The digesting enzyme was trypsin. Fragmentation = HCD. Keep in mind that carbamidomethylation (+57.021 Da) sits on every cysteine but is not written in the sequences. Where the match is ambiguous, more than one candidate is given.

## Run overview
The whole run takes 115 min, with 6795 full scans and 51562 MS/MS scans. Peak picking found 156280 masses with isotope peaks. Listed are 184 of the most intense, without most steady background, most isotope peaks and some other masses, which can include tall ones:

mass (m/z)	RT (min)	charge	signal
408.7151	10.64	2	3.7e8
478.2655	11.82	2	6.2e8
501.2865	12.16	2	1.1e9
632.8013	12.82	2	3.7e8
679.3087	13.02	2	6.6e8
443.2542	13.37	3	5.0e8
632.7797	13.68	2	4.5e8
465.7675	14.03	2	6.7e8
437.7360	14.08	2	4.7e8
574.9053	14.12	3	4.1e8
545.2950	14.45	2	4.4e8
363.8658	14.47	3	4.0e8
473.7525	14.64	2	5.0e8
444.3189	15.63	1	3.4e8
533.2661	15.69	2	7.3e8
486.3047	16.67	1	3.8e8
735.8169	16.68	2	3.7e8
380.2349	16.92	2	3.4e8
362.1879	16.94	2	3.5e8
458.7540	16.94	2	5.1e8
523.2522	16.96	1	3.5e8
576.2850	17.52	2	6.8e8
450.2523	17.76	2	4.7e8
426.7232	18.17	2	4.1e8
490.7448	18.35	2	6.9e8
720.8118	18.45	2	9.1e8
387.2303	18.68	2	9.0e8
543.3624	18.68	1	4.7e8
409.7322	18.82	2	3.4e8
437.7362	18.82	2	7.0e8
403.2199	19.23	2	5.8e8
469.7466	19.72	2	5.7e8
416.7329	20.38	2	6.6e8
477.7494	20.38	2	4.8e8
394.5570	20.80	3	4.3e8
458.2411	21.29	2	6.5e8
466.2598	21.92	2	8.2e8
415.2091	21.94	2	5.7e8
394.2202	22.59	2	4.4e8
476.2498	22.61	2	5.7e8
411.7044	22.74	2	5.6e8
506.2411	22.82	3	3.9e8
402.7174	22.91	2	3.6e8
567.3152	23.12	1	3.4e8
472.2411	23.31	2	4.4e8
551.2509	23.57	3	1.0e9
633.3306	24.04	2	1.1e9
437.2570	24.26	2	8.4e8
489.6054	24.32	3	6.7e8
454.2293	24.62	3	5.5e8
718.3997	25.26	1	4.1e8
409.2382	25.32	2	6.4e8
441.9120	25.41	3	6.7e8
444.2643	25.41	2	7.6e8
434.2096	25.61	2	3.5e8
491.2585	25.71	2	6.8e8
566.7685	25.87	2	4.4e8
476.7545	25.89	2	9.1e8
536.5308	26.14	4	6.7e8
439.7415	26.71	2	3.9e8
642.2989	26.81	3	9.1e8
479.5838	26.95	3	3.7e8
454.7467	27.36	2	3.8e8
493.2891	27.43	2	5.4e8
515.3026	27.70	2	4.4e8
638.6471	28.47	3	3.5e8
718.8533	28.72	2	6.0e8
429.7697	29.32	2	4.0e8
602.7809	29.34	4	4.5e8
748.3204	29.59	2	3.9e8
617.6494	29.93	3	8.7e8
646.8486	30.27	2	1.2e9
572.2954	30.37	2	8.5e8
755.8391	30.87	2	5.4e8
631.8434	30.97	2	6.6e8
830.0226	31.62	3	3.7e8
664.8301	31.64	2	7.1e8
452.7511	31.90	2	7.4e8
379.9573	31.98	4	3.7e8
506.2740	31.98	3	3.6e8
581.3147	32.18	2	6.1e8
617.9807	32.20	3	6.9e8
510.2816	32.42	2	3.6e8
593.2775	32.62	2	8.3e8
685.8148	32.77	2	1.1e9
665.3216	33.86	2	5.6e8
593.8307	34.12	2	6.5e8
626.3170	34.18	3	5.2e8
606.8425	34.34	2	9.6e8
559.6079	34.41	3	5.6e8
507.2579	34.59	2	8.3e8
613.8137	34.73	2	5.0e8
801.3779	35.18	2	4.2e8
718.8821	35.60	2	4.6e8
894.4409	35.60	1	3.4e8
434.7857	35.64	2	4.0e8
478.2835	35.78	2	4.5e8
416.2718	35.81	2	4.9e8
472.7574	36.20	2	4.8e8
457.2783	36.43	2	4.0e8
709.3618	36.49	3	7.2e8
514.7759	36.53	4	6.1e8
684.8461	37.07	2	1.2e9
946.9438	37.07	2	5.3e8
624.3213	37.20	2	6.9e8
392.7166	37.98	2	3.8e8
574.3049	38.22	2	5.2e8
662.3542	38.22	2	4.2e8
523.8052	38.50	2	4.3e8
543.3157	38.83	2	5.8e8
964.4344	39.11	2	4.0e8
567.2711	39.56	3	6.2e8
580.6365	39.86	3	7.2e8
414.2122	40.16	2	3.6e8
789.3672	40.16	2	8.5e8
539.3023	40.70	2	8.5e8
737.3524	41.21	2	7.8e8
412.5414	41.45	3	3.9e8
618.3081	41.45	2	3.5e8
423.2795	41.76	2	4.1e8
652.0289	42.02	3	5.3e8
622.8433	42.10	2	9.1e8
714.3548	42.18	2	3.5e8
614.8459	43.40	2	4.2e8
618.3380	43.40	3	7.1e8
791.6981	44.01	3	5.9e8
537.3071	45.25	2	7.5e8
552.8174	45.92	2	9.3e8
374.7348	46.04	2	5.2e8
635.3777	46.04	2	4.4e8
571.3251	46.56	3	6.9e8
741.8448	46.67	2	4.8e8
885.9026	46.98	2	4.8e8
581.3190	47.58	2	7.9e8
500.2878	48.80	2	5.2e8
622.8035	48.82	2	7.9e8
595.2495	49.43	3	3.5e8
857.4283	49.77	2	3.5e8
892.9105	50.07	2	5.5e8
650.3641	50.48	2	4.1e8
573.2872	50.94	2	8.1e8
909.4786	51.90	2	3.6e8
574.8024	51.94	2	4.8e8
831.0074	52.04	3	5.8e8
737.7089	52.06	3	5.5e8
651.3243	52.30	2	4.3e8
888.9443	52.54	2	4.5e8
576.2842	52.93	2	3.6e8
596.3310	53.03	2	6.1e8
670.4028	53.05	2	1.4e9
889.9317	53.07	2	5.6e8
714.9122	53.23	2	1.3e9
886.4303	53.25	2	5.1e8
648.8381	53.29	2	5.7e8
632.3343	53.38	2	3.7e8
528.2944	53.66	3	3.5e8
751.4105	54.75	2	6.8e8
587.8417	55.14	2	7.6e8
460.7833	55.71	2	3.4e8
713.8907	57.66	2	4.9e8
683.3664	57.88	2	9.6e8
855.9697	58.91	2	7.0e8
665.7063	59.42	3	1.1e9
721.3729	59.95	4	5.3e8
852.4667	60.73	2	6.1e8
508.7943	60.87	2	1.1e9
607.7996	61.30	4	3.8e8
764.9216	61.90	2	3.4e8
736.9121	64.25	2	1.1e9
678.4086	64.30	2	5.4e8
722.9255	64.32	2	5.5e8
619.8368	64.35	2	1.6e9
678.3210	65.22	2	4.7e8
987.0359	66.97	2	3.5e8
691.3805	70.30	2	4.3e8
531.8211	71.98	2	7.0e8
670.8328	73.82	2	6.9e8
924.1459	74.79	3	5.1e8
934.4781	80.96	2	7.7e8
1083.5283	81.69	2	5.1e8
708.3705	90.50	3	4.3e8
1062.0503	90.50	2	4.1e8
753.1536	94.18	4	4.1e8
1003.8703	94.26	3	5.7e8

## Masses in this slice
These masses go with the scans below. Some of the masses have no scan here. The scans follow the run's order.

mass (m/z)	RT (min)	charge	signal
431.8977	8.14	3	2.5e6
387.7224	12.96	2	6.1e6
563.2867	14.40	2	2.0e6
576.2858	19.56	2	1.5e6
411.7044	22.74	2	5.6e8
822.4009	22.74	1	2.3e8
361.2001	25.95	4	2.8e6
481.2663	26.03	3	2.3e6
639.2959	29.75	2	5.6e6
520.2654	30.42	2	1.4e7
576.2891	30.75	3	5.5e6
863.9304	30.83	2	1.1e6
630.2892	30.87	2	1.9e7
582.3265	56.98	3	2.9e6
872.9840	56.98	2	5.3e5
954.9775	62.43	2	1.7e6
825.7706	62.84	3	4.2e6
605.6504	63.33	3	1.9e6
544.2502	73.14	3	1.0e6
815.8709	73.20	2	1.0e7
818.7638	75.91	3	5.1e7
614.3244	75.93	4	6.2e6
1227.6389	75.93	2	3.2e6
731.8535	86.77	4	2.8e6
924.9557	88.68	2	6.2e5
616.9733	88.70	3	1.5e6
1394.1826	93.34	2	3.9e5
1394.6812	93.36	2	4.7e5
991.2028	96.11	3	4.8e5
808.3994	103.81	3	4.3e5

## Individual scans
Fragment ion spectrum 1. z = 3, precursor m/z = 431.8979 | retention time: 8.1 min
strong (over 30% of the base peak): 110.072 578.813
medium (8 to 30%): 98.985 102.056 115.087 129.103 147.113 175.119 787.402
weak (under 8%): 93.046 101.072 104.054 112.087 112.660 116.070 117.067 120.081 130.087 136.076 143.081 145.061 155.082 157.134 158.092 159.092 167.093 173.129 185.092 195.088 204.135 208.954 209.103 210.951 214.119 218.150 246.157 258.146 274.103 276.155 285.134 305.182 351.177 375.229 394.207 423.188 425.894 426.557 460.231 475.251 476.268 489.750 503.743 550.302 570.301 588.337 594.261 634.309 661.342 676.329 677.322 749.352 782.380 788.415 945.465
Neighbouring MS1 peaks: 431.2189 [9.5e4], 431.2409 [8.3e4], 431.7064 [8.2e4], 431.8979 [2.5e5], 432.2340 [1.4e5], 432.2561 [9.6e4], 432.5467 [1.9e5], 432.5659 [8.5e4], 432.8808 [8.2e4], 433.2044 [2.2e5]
Fragment assignments: y1 = 175.119; y3 = 375.229; y7 = 787.402; y7++ = 394.207; y10++ = 550.302; y11++ = 578.813; b2 = 195.088; b4 = 351.177; b9++ = 460.231; b10++ = 503.743; y1-NH3 = 158.092; y11-NH3++ = 570.301; a2 = 167.093; p-H2O+++ = 425.894; internal GGV = 214.119; immonium H = 110.072; immonium R-NH3 = 112.087
Possible identities:
  HGGVRPNSNSLR (confidence 99%)

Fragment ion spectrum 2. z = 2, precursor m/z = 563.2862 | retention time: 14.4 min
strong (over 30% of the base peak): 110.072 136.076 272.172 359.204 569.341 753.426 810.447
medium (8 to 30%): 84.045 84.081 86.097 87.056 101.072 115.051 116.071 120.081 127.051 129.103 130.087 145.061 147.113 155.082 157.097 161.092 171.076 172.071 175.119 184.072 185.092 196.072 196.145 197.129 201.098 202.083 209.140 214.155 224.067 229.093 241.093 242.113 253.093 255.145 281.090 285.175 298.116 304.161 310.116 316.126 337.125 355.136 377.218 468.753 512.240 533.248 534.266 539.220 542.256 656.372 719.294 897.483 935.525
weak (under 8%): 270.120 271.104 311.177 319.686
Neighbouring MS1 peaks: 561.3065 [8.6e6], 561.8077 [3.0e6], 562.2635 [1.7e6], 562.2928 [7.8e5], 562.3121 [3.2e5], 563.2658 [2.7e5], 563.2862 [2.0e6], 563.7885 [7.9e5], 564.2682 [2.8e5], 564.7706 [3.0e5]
Fragment assignments: y1 = 175.119; y2 = 272.172; y3 = 359.204; y5 = 569.341; y6 = 656.372; y7 = 753.426; y7++ = 377.218; y8 = 810.447; y9 = 897.483; b2 = 115.051; b3 = 172.071; b4 = 229.093; b5 = 316.126; y2-NH3 = 255.145; y6-H2O++ = 319.686; y10-H2O++ = 468.753; b5-H2O = 298.116; b6-H2O = 355.136; b8-H2O = 539.220; a2 = 87.056; a4 = 201.098; internal GS-H2O = 127.051; internal GS = 145.061; internal GP = 155.082; internal PS-CO = 157.097; internal GGS-H2O = 184.072; internal PS = 185.092; internal GGS = 202.083; internal SGP = 242.113; immonium L/I = 86.097
Possible identities:
  GGGGSGPSPISPR (confidence 99%)

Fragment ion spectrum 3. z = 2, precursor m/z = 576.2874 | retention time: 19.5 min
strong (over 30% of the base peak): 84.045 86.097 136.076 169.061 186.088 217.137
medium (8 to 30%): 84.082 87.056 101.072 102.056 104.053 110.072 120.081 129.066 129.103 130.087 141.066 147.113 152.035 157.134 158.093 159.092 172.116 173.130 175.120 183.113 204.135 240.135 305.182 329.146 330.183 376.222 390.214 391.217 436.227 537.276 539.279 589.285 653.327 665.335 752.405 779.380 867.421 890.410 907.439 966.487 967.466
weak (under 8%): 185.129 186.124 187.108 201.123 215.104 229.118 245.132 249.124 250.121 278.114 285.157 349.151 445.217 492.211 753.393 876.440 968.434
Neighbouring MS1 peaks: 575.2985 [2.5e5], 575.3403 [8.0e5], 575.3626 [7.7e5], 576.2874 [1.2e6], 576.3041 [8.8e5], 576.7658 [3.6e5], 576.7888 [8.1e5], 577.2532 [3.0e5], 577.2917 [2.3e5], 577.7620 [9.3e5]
Fragment assignments: y1 = 147.113; y2 = 204.135; y3 = 305.182; y4 = 376.222; y5 = 539.279; y6 = 653.327; y8 = 867.421; y9 = 966.487; b2 = 186.088; b3 = 285.157; y1-H2O = 129.103; y1-NH3 = 130.087; y2-H2O = 186.124; y2-NH3 = 187.108; b2-NH3 = 169.061; a2 = 158.093; internal DVN = 329.146; internal NYA = 349.151; internal DVNY = 492.211; immonium Q-NH3 = 84.045; immonium K-NH3 = 84.082; immonium N = 87.056; immonium Q = 101.072; immonium Y = 136.076
Possible identities:
  GQVDVNYATGK (confidence 99%)

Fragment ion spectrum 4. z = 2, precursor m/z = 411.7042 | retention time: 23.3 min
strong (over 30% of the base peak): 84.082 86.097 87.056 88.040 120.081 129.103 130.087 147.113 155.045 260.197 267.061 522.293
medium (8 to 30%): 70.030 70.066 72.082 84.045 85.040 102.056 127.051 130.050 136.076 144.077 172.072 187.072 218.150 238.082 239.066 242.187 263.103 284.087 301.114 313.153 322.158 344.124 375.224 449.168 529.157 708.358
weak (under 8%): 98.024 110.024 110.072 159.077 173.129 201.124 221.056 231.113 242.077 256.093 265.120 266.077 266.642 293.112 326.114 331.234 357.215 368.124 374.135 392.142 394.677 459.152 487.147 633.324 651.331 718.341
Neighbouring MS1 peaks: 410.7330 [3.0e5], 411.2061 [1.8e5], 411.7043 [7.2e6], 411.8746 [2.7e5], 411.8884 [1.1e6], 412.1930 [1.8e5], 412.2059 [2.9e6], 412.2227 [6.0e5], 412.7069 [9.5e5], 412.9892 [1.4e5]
Fragment assignments: y1 = 147.113; y2 = 260.197; y3 = 375.224; y4 = 522.293; y5 = 651.331; y6 = 708.358; b2 = 172.072; b3 = 301.114; y1-H2O = 129.103; y1-NH3 = 130.087; y2-H2O = 242.187; y3-H2O = 357.215; y5-H2O = 633.324; b2-NH3 = 155.045; b3-NH3 = 284.087; a1 = 87.056; a2 = 144.077; internal GE-CO = 159.077; internal GE = 187.072; internal FD = 263.103; internal EFD-H2O = 374.135; internal EFD = 392.142; internal GEFD = 449.168; immonium E-H2O = 84.045; immonium K-NH3 = 84.082; immonium L/I = 86.097; immonium D = 88.040; immonium E = 102.056; immonium F = 120.081
Possible identities:
  NGEFDIK (confidence 99%)

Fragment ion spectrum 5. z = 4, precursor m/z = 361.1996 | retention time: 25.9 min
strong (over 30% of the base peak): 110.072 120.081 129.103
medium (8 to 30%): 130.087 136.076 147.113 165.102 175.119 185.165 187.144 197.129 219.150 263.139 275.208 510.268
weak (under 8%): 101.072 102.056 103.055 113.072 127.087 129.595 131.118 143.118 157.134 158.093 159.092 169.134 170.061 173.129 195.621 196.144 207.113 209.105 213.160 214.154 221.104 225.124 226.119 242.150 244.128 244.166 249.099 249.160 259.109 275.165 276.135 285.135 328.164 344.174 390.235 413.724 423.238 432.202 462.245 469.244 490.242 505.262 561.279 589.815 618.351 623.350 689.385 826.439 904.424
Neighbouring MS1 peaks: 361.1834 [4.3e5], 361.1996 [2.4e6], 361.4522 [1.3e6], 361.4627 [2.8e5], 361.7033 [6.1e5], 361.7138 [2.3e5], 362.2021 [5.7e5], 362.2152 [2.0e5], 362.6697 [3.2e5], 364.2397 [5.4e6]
Fragment assignments: y1 = 147.113; y2 = 275.208; y3 = 390.235; y3++ = 195.621; y4 = 505.262; y5 = 618.351; y6 = 689.385; y7 = 826.439; y7++ = 413.724; y1-H2O = 129.103; y1-NH3 = 130.087; y2-NH3++ = 129.595; y4-H2O++ = 244.128; y8-NH3++ = 469.244; y10-NH3++ = 589.815; a2 = 219.150; internal HA = 209.105; internal QL-CO = 214.154; internal QL = 242.150; internal FQ = 276.135; immonium Q = 101.072; immonium H = 110.072; immonium F = 120.081
Possible identities:
  VFQLQHAIDDKK (confidence 90%)

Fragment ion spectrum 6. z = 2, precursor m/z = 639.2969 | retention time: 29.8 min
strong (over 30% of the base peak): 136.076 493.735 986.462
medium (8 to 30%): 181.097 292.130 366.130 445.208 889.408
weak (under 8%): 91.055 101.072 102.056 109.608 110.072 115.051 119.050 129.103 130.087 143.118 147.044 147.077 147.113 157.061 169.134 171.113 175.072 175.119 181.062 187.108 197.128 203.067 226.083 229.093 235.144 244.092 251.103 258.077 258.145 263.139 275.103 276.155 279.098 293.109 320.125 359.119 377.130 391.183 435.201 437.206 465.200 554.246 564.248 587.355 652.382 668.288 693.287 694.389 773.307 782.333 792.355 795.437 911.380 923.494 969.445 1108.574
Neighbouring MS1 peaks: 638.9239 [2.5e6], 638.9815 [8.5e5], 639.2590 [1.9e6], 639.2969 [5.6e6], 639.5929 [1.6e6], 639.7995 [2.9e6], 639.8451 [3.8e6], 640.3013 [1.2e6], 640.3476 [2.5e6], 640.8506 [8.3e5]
Fragment assignments: y1 = 175.119; y3 = 435.201; y4 = 564.248; y5 = 693.287; y6 = 792.355; y7 = 889.408; y7++ = 445.208; y8 = 986.462; y8++ = 493.735; b2 = 292.130; b2-NH3 = 275.103; internal PV-CO = 169.134; internal PV = 197.128; immonium Q = 101.072; immonium E = 102.056; immonium Y = 136.076
Possible identities:
  YQPPVEEMER (confidence 99%)
Further peaks fit a co-eluting peptide: SDYVSSSDYENNYDEK (3+, m/z 638.92): y1 = 147.113; b2 = 203.067; y2 = 276.155; b3 = 366.130; y3 = 391.183; b4 = 465.200; y4 = 554.246; y5 = 668.288; y6 = 782.333; y7 = 911.380

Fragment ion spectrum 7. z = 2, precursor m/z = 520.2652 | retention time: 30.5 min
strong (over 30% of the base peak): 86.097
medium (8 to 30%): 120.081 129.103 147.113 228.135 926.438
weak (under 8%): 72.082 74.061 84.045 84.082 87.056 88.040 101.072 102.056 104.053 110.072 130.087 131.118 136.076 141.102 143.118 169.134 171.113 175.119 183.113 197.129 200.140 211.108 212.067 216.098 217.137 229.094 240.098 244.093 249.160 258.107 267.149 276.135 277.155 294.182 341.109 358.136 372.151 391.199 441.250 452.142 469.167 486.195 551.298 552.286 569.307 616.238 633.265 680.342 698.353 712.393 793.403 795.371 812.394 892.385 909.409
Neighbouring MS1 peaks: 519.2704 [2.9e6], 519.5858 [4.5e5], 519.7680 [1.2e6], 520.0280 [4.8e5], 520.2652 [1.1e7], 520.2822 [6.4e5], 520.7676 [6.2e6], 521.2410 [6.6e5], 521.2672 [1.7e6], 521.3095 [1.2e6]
Fragment assignments: y1 = 147.113; y2 = 294.182; y3 = 441.250; y4 = 569.307; y5 = 698.353; y6 = 812.394; y7 = 926.438; b2 = 228.135; y1-H2O = 129.103; y1-NH3 = 130.087; y2-NH3 = 277.155; y4-H2O = 551.298; y4-NH3 = 552.286; y5-H2O = 680.342; y6-NH3 = 795.371; y7-NH3 = 909.409; b2-NH3 = 211.108; a2 = 200.140; internal NE-CO = 216.098; internal NN = 229.094; internal EQ-H2O = 240.098; internal NE = 244.093; internal EQ = 258.107; internal QF = 276.135; internal NNE = 358.136; internal NEQ = 372.151; internal NNEQ = 486.195; immonium E-H2O = 84.045; immonium K-NH3 = 84.082; immonium L/I = 86.097; immonium N = 87.056; immonium Q = 101.072; immonium E = 102.056; immonium F = 120.081
Possible identities:
  INNEQFFK (confidence 99%)

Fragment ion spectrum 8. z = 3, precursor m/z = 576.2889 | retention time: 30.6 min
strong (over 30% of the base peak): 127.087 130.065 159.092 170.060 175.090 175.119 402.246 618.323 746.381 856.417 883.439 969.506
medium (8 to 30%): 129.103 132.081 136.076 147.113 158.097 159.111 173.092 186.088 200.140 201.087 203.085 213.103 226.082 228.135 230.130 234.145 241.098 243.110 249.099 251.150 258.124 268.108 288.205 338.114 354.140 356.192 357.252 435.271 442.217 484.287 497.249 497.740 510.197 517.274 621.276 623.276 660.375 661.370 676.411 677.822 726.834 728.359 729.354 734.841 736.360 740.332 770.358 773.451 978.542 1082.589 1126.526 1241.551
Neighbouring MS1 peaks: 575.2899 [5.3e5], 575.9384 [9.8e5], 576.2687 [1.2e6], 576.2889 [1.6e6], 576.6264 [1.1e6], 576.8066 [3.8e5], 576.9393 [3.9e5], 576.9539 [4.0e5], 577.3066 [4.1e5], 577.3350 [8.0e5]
Fragment assignments: y1 = 147.113; y2 = 234.145; y4 = 484.287; y7 = 856.417; y8 = 969.506; y9 = 1082.589; b2 = 203.085; y1-H2O = 129.103; a2 = 175.090
Possible identities:
  AMAENQLINEEHISK (confidence 90%)
Further peaks fit a co-eluting peptide: WANLDDQHQTDNLR (3+, m/z 575.94): y1 = 175.119; b2 = 258.124; y2 = 288.205; y3 = 402.246; y4 = 517.274; y5 = 618.323; y6 = 746.381; y7 = 883.439; y9 = 1126.526; y10 = 1241.551

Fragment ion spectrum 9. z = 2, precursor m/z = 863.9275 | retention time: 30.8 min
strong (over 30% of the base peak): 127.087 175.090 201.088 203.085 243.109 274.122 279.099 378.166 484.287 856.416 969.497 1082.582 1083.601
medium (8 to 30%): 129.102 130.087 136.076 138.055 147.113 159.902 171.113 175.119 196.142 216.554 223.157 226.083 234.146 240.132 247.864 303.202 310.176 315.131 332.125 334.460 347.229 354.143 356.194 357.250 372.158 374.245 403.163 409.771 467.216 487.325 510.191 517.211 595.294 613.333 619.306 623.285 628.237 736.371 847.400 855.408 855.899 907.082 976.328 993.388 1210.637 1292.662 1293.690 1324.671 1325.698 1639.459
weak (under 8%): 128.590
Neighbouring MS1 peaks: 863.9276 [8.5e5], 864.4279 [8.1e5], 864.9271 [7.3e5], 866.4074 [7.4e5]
Same neutral mass as scan 8, in a different charge state and at about the same time. Shared peaks include scan 8's b2, y1, y2, y4, y7, y8 and y9.
Fragment assignments: y1 = 147.113; y2 = 234.146; y3 = 347.229; y4 = 484.287; y5 = 613.333; y7 = 856.416; y8 = 969.497; y9 = 1082.582; y10 = 1210.637; y11 = 1324.671; b2 = 203.085; b3 = 274.122; b4 = 403.163; b5 = 517.211; y1-H2O = 129.102; y1-NH3 = 130.087; b6-NH3 = 628.237; a2 = 175.090; p-NH3++ = 855.408; internal AE = 201.088; internal NQ = 243.109; internal AEN = 315.131; internal MAE = 332.125; internal NQL = 356.194; internal NEEH = 510.191
Possible identities:
  AMAENQLINEEHISK (confidence 99%)

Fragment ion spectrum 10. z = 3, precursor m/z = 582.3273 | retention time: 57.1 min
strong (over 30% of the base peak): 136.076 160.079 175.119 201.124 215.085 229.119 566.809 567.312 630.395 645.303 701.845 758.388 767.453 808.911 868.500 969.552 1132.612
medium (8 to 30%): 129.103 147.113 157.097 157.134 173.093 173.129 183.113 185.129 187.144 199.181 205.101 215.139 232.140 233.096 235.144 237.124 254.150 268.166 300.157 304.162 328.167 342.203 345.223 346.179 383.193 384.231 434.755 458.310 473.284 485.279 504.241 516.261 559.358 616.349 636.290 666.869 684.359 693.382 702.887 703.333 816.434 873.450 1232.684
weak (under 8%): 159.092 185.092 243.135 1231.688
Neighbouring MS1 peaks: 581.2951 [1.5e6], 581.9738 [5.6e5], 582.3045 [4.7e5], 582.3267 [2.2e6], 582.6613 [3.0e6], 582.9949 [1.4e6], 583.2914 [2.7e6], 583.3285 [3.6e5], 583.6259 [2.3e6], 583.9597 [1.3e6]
Fragment assignments: y1 = 175.119; y2 = 232.140; y3 = 345.223; y4 = 458.310; y5 = 559.358; y6 = 630.395; y7 = 767.453; y7++ = 384.231; y8 = 868.500; y8++ = 434.755; y9 = 969.552; y9++ = 485.279; y10 = 1132.612; y10++ = 566.809; y11 = 1231.688; y11++ = 616.349; y12++ = 666.869; b2 = 229.119; b3 = 342.203; y13-H2O++ = 693.382; a2 = 201.124; internal IA-CO = 157.134; internal AT = 173.093; internal IA = 185.129; internal TL-CO = 187.144; internal TL = 215.139; internal DIA = 300.157; immonium Y = 136.076; y10++ iso1 = 567.312; y11 iso1 = 1232.684
Possible identities:
  LDIATVYTTHATLLGR (confidence 99%)

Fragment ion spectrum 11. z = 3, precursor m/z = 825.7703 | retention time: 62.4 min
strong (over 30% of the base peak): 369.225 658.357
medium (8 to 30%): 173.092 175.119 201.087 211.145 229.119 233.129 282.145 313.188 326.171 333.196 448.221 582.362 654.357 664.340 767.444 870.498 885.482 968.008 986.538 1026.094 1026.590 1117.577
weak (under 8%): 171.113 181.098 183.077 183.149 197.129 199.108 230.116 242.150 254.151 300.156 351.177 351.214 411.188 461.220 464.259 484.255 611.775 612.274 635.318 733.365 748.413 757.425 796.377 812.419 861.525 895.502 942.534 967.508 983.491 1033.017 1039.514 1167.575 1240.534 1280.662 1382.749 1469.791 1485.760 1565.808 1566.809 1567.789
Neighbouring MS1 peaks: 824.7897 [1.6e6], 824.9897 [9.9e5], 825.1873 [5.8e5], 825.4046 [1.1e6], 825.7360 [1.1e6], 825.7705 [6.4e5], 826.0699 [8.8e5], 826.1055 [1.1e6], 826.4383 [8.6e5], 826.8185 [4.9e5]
Fragment assignments: y1 = 175.119; y3 = 369.225; y4 = 484.255; y6 = 654.357; y7 = 767.444; y8 = 895.502; y13 = 1485.760; y17++ = 967.508; b2 = 201.087; b3 = 300.156; y3-H2O = 351.214; b2-H2O = 183.077; b3-H2O = 282.145; b4-H2O = 411.188; a2 = 173.092; internal IDP = 326.171; internal PLTHGE = 635.318; y17++ iso1 = 968.008
Possible identities:
  EAVELPLTHGELYQQIGIDPPR (confidence 90%)

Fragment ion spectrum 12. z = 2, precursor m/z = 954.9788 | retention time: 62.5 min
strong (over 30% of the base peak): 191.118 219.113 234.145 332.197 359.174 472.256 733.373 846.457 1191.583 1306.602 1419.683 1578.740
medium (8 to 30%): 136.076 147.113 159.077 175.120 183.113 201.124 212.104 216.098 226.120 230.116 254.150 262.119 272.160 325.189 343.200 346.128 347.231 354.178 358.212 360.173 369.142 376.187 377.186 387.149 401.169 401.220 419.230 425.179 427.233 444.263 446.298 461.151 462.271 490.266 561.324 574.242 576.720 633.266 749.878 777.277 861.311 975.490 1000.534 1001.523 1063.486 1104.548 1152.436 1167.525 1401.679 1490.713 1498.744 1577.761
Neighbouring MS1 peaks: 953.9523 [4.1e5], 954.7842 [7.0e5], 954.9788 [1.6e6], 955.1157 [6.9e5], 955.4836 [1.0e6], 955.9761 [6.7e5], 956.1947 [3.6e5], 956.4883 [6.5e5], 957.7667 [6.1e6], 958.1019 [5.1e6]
Fragment assignments: y1 = 147.113; y2 = 234.145; y3 = 347.231; y4 = 446.298; y5 = 561.324; y7 = 733.373; y8 = 846.457; y9 = 975.490; y10 = 1104.548; y11 = 1191.583; y12 = 1306.602; y13 = 1419.683; y14 = 1490.713; y15 = 1577.761; b2 = 219.113; b3 = 332.197; b4 = 419.230; b5 = 490.266; b10 = 1063.486; y13-H2O = 1401.679; b4-H2O = 401.220; b5-H2O = 472.256; a2 = 191.118; a5 = 462.271; internal SA = 159.077; internal LS-H2O = 183.113; internal LS = 201.124; internal LSA-H2O = 254.150; internal LSA = 272.160; internal SEE = 346.128; internal GDDV = 387.149; internal IGDD = 401.169; internal DSEE = 461.151
Possible identities:
  AFLSAIDSEEIGDDVISK (confidence 99%)

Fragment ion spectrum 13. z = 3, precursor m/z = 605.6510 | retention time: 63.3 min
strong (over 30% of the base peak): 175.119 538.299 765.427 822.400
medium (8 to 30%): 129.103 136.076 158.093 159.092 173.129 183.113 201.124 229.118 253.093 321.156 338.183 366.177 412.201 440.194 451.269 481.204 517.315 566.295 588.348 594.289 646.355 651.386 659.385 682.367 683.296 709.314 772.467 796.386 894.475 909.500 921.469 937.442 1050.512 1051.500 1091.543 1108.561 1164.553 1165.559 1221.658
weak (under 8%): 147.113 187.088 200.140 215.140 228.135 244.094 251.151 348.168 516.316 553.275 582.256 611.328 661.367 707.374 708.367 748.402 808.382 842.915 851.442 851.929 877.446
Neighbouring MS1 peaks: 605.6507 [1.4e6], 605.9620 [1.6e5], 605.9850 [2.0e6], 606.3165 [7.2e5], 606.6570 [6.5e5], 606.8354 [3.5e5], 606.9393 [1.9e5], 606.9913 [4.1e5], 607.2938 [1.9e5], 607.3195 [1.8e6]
Fragment assignments: y1 = 175.119; y2 = 338.183; y3 = 451.269; y4 = 538.299; y5 = 651.386; y6 = 765.427; y7 = 894.475; y9 = 1108.561; y10 = 1221.658; y10++ = 611.328; b2 = 229.118; b5 = 594.289; b6 = 707.374; b7 = 822.400; b8 = 921.469; b9 = 1050.512; b10 = 1164.553; y1-NH3 = 158.093; y2-NH3 = 321.156; y6-NH3 = 748.402; y7-NH3 = 877.446; y9-NH3 = 1091.543; y14-NH3++ = 842.915; a2 = 201.124; a5 = 566.295; internal NL-CO = 200.140; internal NL = 228.135; internal EN = 244.094; internal HL = 251.151; internal DH = 253.093; internal IDH = 366.177; internal DIDH = 481.204; immonium Y = 136.076; b10 iso1 = 1165.559
Possible identities:
  IDIDHLDVENLSIYR (confidence 99%)

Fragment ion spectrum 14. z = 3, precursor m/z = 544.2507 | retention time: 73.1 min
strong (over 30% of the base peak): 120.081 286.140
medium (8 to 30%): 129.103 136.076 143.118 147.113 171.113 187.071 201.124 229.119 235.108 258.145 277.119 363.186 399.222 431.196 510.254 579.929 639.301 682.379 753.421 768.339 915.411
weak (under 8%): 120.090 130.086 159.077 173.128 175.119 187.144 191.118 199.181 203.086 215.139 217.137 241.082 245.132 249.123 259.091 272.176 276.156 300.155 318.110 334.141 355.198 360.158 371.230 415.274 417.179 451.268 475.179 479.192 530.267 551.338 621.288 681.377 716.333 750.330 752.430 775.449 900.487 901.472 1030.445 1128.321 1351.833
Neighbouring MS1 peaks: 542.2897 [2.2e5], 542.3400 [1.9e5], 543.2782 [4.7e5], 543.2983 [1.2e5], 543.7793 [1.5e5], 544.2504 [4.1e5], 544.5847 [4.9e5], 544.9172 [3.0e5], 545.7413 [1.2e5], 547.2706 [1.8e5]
Fragment assignments: y1 = 147.113; y2 = 276.156; y3 = 363.186; y4 = 510.254; y5 = 639.301; y6 = 768.339; y7 = 915.411; y8 = 1030.445; b2 = 171.113; b3 = 286.140; b4 = 399.222; b5 = 530.267; b7 = 716.333; y1-H2O = 129.103; y1-NH3 = 130.086; y5-H2O = 621.288; y6-H2O = 750.330; a2 = 143.118; a3 = 258.145; a4 = 371.230; internal AD-CO = 159.077; internal AD = 187.071; internal DL-CO = 201.124; internal MA = 203.086; internal LM-CO = 217.137; internal DL = 229.119; internal FS = 235.108; internal EE-H2O = 241.082; internal LM = 245.132; internal FE-CO = 249.123; internal EE = 259.091; internal FE = 277.119; internal ADL = 300.155; internal MAD = 318.110; internal ADF = 334.141; internal DLM = 360.158; internal ADLM = 431.196; immonium F = 120.081
Possible identities:
  VADLMADFEEFSEK (confidence 99%)

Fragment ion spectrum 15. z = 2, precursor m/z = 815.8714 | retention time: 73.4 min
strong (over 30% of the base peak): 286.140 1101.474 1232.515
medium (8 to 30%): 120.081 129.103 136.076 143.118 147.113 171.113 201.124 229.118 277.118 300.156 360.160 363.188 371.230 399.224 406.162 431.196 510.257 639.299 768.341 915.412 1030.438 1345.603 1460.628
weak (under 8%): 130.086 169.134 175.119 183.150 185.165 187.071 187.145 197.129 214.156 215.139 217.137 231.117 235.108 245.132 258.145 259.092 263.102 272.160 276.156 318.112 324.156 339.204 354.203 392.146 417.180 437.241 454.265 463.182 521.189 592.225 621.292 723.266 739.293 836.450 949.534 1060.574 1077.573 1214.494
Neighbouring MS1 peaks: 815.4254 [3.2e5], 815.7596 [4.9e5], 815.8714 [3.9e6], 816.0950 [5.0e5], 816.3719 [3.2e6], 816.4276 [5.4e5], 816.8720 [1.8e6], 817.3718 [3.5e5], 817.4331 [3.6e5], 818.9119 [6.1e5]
The same neutral mass as scan 14, in a different charge state and at about the same time. The peaks in common include scan 14's y1, y2, y3, y4, y5, y6, y7 and y8.
Fragment assignments: y1 = 147.113; y2 = 276.156; y3 = 363.188; y4 = 510.257; y5 = 639.299; y6 = 768.341; y7 = 915.412; y8 = 1030.438; y9 = 1101.474; y10 = 1232.515; y11 = 1345.603; y12 = 1460.628; b2 = 171.113; b3 = 286.140; b4 = 399.224; y1-H2O = 129.103; y1-NH3 = 130.086; y5-H2O = 621.292; y10-H2O = 1214.494; a2 = 143.118; a3 = 258.145; a4 = 371.230; internal AD = 187.071; internal DL-CO = 201.124; internal LM-CO = 217.137; internal DL = 229.118; internal FS = 235.108; internal LM = 245.132; internal EE = 259.092; internal DF = 263.102; internal FE = 277.118; internal ADL = 300.156; internal MAD = 318.112; internal DLM = 360.160; internal DFE = 392.146; internal FEE = 406.162; internal ADLM = 431.196; internal ADFE = 463.182; internal DFEE = 521.189; immonium F = 120.081
Possible identities:
  VADLMADFEEFSEK (confidence 99%)

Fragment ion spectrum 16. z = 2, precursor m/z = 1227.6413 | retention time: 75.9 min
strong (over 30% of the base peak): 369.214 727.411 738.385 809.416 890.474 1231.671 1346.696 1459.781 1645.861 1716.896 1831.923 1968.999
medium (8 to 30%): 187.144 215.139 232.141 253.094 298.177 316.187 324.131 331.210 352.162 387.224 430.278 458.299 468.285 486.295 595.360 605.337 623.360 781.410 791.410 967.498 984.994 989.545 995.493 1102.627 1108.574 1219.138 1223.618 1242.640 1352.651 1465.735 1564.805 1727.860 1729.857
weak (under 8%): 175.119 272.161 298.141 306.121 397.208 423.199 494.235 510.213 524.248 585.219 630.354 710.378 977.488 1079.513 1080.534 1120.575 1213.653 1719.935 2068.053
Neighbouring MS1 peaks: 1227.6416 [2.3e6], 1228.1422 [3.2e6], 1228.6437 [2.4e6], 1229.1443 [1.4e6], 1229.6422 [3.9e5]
Fragment assignments: y1 = 175.119; y2 = 232.141; y3 = 331.210; y4 = 430.278; y6 = 630.354; y7 = 727.411; y8 = 890.474; y9 = 989.545; y10 = 1102.627; y11 = 1231.671; y12 = 1346.696; y13 = 1459.781; y14 = 1645.861; y15 = 1716.896; y16 = 1831.923; y17 = 1968.999; y17++ = 984.994; y18 = 2068.053; y20++ = 1120.575; b2 = 215.139; b3 = 316.187; b4 = 387.224; b5 = 486.295; b7 = 738.385; b8 = 809.416; b9 = 995.493; b10 = 1108.574; b11 = 1223.618; b12 = 1352.651; b13 = 1465.735; b14 = 1564.805; b15 = 1727.860; y7-NH3 = 710.378; y11-H2O = 1213.653; b3-H2O = 298.177; b4-H2O = 369.214; b5-H2O = 468.285; b6-H2O = 605.337; b8-H2O = 791.410; b9-H2O = 977.488; a2 = 187.144; a5 = 458.299; a9 = 967.498; internal HD = 253.094; internal TAV = 272.161; internal PAE = 298.141; internal HDA = 324.131; internal VHD = 352.162; internal PAEV = 397.208; internal AVHD = 423.199; internal HDAW = 510.213
Possible identities:
  TLTAVHDAWLDELVYPAEVVGR (confidence 99%)

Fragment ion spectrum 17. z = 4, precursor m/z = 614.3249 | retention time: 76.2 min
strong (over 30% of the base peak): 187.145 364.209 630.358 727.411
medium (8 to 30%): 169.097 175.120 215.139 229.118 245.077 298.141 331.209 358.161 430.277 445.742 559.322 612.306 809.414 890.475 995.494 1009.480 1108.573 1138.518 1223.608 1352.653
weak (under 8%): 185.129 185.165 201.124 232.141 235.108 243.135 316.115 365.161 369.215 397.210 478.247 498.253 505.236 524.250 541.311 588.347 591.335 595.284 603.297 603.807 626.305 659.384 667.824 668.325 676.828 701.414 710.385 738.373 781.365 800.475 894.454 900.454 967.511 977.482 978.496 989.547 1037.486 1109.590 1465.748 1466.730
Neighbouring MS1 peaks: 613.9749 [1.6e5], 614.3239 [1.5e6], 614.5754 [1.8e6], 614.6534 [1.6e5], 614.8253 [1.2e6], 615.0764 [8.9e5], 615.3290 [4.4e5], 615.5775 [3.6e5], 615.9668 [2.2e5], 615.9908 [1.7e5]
Same neutral mass as scan 16, at another charge and at about the same time. Shared peaks include that scan's y1, y2, y3, y4, y6, y7, y8 and y9.
Fragment assignments: y1 = 175.120; y2 = 232.141; y3 = 331.209; y4 = 430.277; y5 = 559.322; y6 = 630.358; y7 = 727.411; y7++ = 364.209; y8 = 890.475; y8++ = 445.742; y9 = 989.547; b2 = 215.139; b7 = 738.373; b8 = 809.414; b9 = 995.494; b9++ = 498.253; b10 = 1108.573; b11 = 1223.608; b11++ = 612.306; b12 = 1352.653; b12++ = 676.828; b13 = 1465.748; y5-H2O = 541.311; y7-NH3 = 710.385; b4-H2O = 369.215; b9-H2O = 977.482; b11-H2O++ = 603.297; b12-H2O++ = 667.824; a2 = 187.145; internal PA = 169.097; internal LD-CO = 201.124; internal LD = 229.118; internal EL = 243.135; internal DE = 245.077; internal PAE = 298.141; internal LDE = 358.161; internal PAEV = 397.210; b12-H2O++ iso1 = 668.325
Possible identities:
  TLTAVHDAWLDELVYPAEVVGR (confidence 99%)

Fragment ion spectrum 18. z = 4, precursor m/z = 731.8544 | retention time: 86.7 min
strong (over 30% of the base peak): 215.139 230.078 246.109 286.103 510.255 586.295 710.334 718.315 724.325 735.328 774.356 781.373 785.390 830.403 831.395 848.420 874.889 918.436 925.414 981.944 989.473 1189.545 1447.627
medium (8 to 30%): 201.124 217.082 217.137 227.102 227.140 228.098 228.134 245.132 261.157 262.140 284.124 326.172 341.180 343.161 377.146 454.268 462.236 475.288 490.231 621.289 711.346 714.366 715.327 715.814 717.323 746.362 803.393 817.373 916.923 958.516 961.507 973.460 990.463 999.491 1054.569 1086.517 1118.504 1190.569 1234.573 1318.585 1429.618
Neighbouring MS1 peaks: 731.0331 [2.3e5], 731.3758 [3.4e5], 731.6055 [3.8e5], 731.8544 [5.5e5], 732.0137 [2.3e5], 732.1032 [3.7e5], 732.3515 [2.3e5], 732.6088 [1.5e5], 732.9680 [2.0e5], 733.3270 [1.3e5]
Fragment assignments: y2 = 262.140; y4 = 510.255; y6 = 710.334; y7 = 781.373; y8 = 918.436; y9 = 989.473; y10 = 1118.504; y11 = 1189.545; y12 = 1318.585; y13 = 1447.627; y13++ = 724.325; y15++ = 817.373; y16++ = 874.889; y17++ = 925.414; y18++ = 981.944; b3 = 246.109; b6 = 621.289; b7 = 735.328; b8 = 848.420; b9 = 961.507; y13-H2O = 1429.618; y13-H2O++ = 715.327; y13-NH3++ = 715.814; y20-NH3++ = 1086.517; b3-H2O = 228.098; b4-H2O = 341.180; b7-H2O = 717.323; b7-NH3 = 718.315; b8-H2O = 830.403; b8-NH3 = 831.395; internal TI = 215.139; internal TD = 217.082; internal NI = 228.134; internal DN = 230.078; internal DNI = 343.161; internal FDN = 377.146; internal IFDN = 490.231
Possible identities:
  SGTIFDNIIITDSVEEAEAHAAETFDK at M+1 (confidence 99%)

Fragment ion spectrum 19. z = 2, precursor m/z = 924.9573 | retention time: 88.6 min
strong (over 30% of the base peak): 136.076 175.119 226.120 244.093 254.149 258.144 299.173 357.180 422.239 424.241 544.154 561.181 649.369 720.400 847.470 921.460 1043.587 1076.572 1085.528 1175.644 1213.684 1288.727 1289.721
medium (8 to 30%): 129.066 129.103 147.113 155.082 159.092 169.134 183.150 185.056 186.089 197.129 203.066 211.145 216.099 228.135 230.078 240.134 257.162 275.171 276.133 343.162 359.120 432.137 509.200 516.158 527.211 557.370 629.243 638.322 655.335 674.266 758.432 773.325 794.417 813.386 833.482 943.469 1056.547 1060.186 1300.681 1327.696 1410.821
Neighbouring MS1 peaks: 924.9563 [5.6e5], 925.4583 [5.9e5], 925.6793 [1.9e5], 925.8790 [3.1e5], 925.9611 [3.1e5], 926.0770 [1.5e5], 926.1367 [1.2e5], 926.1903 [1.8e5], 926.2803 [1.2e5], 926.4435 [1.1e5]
Fragment assignments: y1 = 147.113; y2 = 275.171; y3 = 422.239; y5 = 649.369; y6 = 720.400; y7 = 833.482; y9 = 1076.572; y10 = 1175.644; y11 = 1288.727; b2 = 203.066; b4 = 432.137; b5 = 561.181; b6 = 674.266; b7 = 773.325; y1-H2O = 129.103; y2-H2O = 257.162; y2-NH3 = 258.144; b2-H2O = 185.056; b5-NH3 = 544.154; internal IAN = 299.173; internal VDQ = 343.162; internal NEL = 357.180; internal DNE = 359.120; y11 iso1 = 1289.721
Possible identities:
  DSDNELVDQIANLFQK (confidence 99%)

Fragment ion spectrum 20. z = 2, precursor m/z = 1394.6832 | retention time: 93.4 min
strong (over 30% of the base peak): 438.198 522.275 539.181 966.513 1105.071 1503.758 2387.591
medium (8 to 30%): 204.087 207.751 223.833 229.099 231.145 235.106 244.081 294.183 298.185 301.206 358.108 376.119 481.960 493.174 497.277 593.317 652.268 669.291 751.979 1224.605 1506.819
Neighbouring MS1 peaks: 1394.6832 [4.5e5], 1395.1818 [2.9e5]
Fragment assignments: y2 = 294.183; y4 = 522.275; y5 = 593.317; y8 = 966.513; y19++ = 1105.071
Possible identities:
  YEQSAPPN(deam)EFLSAWSIPYIAPMFK at M+1 (confidence 50%)
  YEQSAPPNEFLSAWSIPYIAPMFK at M+2 (confidence 10%)
The extra dalton could be deamidation or an isotope peak.

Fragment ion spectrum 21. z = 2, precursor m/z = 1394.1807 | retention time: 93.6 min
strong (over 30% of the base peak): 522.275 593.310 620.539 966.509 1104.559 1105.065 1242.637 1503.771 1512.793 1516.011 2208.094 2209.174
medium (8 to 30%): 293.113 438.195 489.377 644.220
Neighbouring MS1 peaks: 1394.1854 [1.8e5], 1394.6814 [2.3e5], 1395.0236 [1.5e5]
Fragment assignments: y4 = 522.275; y5 = 593.310; y8 = 966.509; y19 = 2208.094; y19++ = 1104.559; b2 = 293.113; internal PPNE = 438.195; y19++ iso1 = 1105.065
Possible identities:
  YEQSAPPNEFLSAWSIPYIAPMFK at M+1 (confidence 50%)
  YEQ(deam)SAPPNEFLSAWSIPYIAPMFK (confidence 10%)
The extra dalton could be deamidation or an isotope peak.

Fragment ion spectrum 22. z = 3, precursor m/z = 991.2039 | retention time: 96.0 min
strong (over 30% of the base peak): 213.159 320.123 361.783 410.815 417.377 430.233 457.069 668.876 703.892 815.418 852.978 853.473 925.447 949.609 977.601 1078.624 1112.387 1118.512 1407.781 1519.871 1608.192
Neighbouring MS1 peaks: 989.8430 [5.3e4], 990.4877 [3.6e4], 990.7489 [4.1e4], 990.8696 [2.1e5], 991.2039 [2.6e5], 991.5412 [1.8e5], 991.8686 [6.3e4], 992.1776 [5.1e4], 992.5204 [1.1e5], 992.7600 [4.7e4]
Fragment assignments: b2 = 213.159; b10 = 977.601; b11 = 1078.624; b14++ = 703.892; b15 = 1519.871; b17++ = 852.978; b17++ iso1 = 853.473
Possible identities:
  LVVRPGNAGLTQEAINAYGTIESLEEIL at M+1 (confidence 60%)

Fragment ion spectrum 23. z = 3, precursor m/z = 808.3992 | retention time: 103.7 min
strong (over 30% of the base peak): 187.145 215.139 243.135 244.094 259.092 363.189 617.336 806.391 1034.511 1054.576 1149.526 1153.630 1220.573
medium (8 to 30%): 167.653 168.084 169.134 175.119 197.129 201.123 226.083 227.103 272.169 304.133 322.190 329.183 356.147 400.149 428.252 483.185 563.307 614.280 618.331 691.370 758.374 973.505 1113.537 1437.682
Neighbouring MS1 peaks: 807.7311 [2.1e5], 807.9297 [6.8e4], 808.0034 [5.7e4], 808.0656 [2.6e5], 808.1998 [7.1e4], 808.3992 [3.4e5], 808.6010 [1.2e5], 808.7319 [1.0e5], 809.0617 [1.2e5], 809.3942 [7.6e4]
Fragment assignments: y3 = 363.189; y5 = 563.307; y6 = 691.370; y7 = 806.391; y9 = 1034.511; y10 = 1149.526; y11 = 1220.573; b2 = 215.139; b3 = 329.183; b4 = 428.252; b9 = 973.505; b2-H2O = 197.129; a2 = 187.145; internal VT = 201.123; internal LE = 243.135; internal DQ = 244.094; internal EE = 259.092; internal TMA = 304.133
Possible identities:
  TLNVTMALEEVADDIDQSLSEK at M+2 (confidence 99%)

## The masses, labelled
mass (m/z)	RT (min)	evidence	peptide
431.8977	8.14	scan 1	HGGVRPNSNSLR
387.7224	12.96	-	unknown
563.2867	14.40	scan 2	GGGGSGPSPISPR
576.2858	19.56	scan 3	GQVDVNYATGK
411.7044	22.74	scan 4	NGEFDIK
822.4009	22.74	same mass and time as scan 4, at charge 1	NGEFDIK
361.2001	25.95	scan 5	VFQLQHAIDDKK
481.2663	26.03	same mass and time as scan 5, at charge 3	VFQLQHAIDDKK
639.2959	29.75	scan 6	YQPPVEEMER
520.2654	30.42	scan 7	INNEQFFK
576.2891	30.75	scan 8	AMAENQLINEEHISK
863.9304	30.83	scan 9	AMAENQLINEEHISK
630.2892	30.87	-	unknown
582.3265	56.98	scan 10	LDIATVYTTHATLLGR
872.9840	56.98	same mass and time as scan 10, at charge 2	LDIATVYTTHATLLGR
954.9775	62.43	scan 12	AFLSAIDSEEIGDDVISK
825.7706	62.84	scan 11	EAVELPLTHGELYQQIGIDPPR
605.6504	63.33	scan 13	IDIDHLDVENLSIYR
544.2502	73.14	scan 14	VADLMADFEEFSEK
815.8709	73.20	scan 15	VADLMADFEEFSEK
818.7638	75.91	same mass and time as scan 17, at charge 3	TLTAVHDAWLDELVYPAEVVGR
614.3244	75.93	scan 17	TLTAVHDAWLDELVYPAEVVGR
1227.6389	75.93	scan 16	TLTAVHDAWLDELVYPAEVVGR
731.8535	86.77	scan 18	SGTIFDNIIITDSVEEAEAHAAETFDK at M+1
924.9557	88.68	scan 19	DSDNELVDQIANLFQK
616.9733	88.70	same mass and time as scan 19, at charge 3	DSDNELVDQIANLFQK
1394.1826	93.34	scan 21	YEQSAPPNEFLSAWSIPYIAPMFK at M+1 (uncertain)
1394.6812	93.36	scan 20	YEQSAPPN(deam)EFLSAWSIPYIAPMFK at M+1 (only a guess)
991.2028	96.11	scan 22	LVVRPGNAGLTQEAINAYGTIESLEEIL at M+1 (uncertain)
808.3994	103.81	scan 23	TLNVTMALEEVADDIDQSLSEK at M+2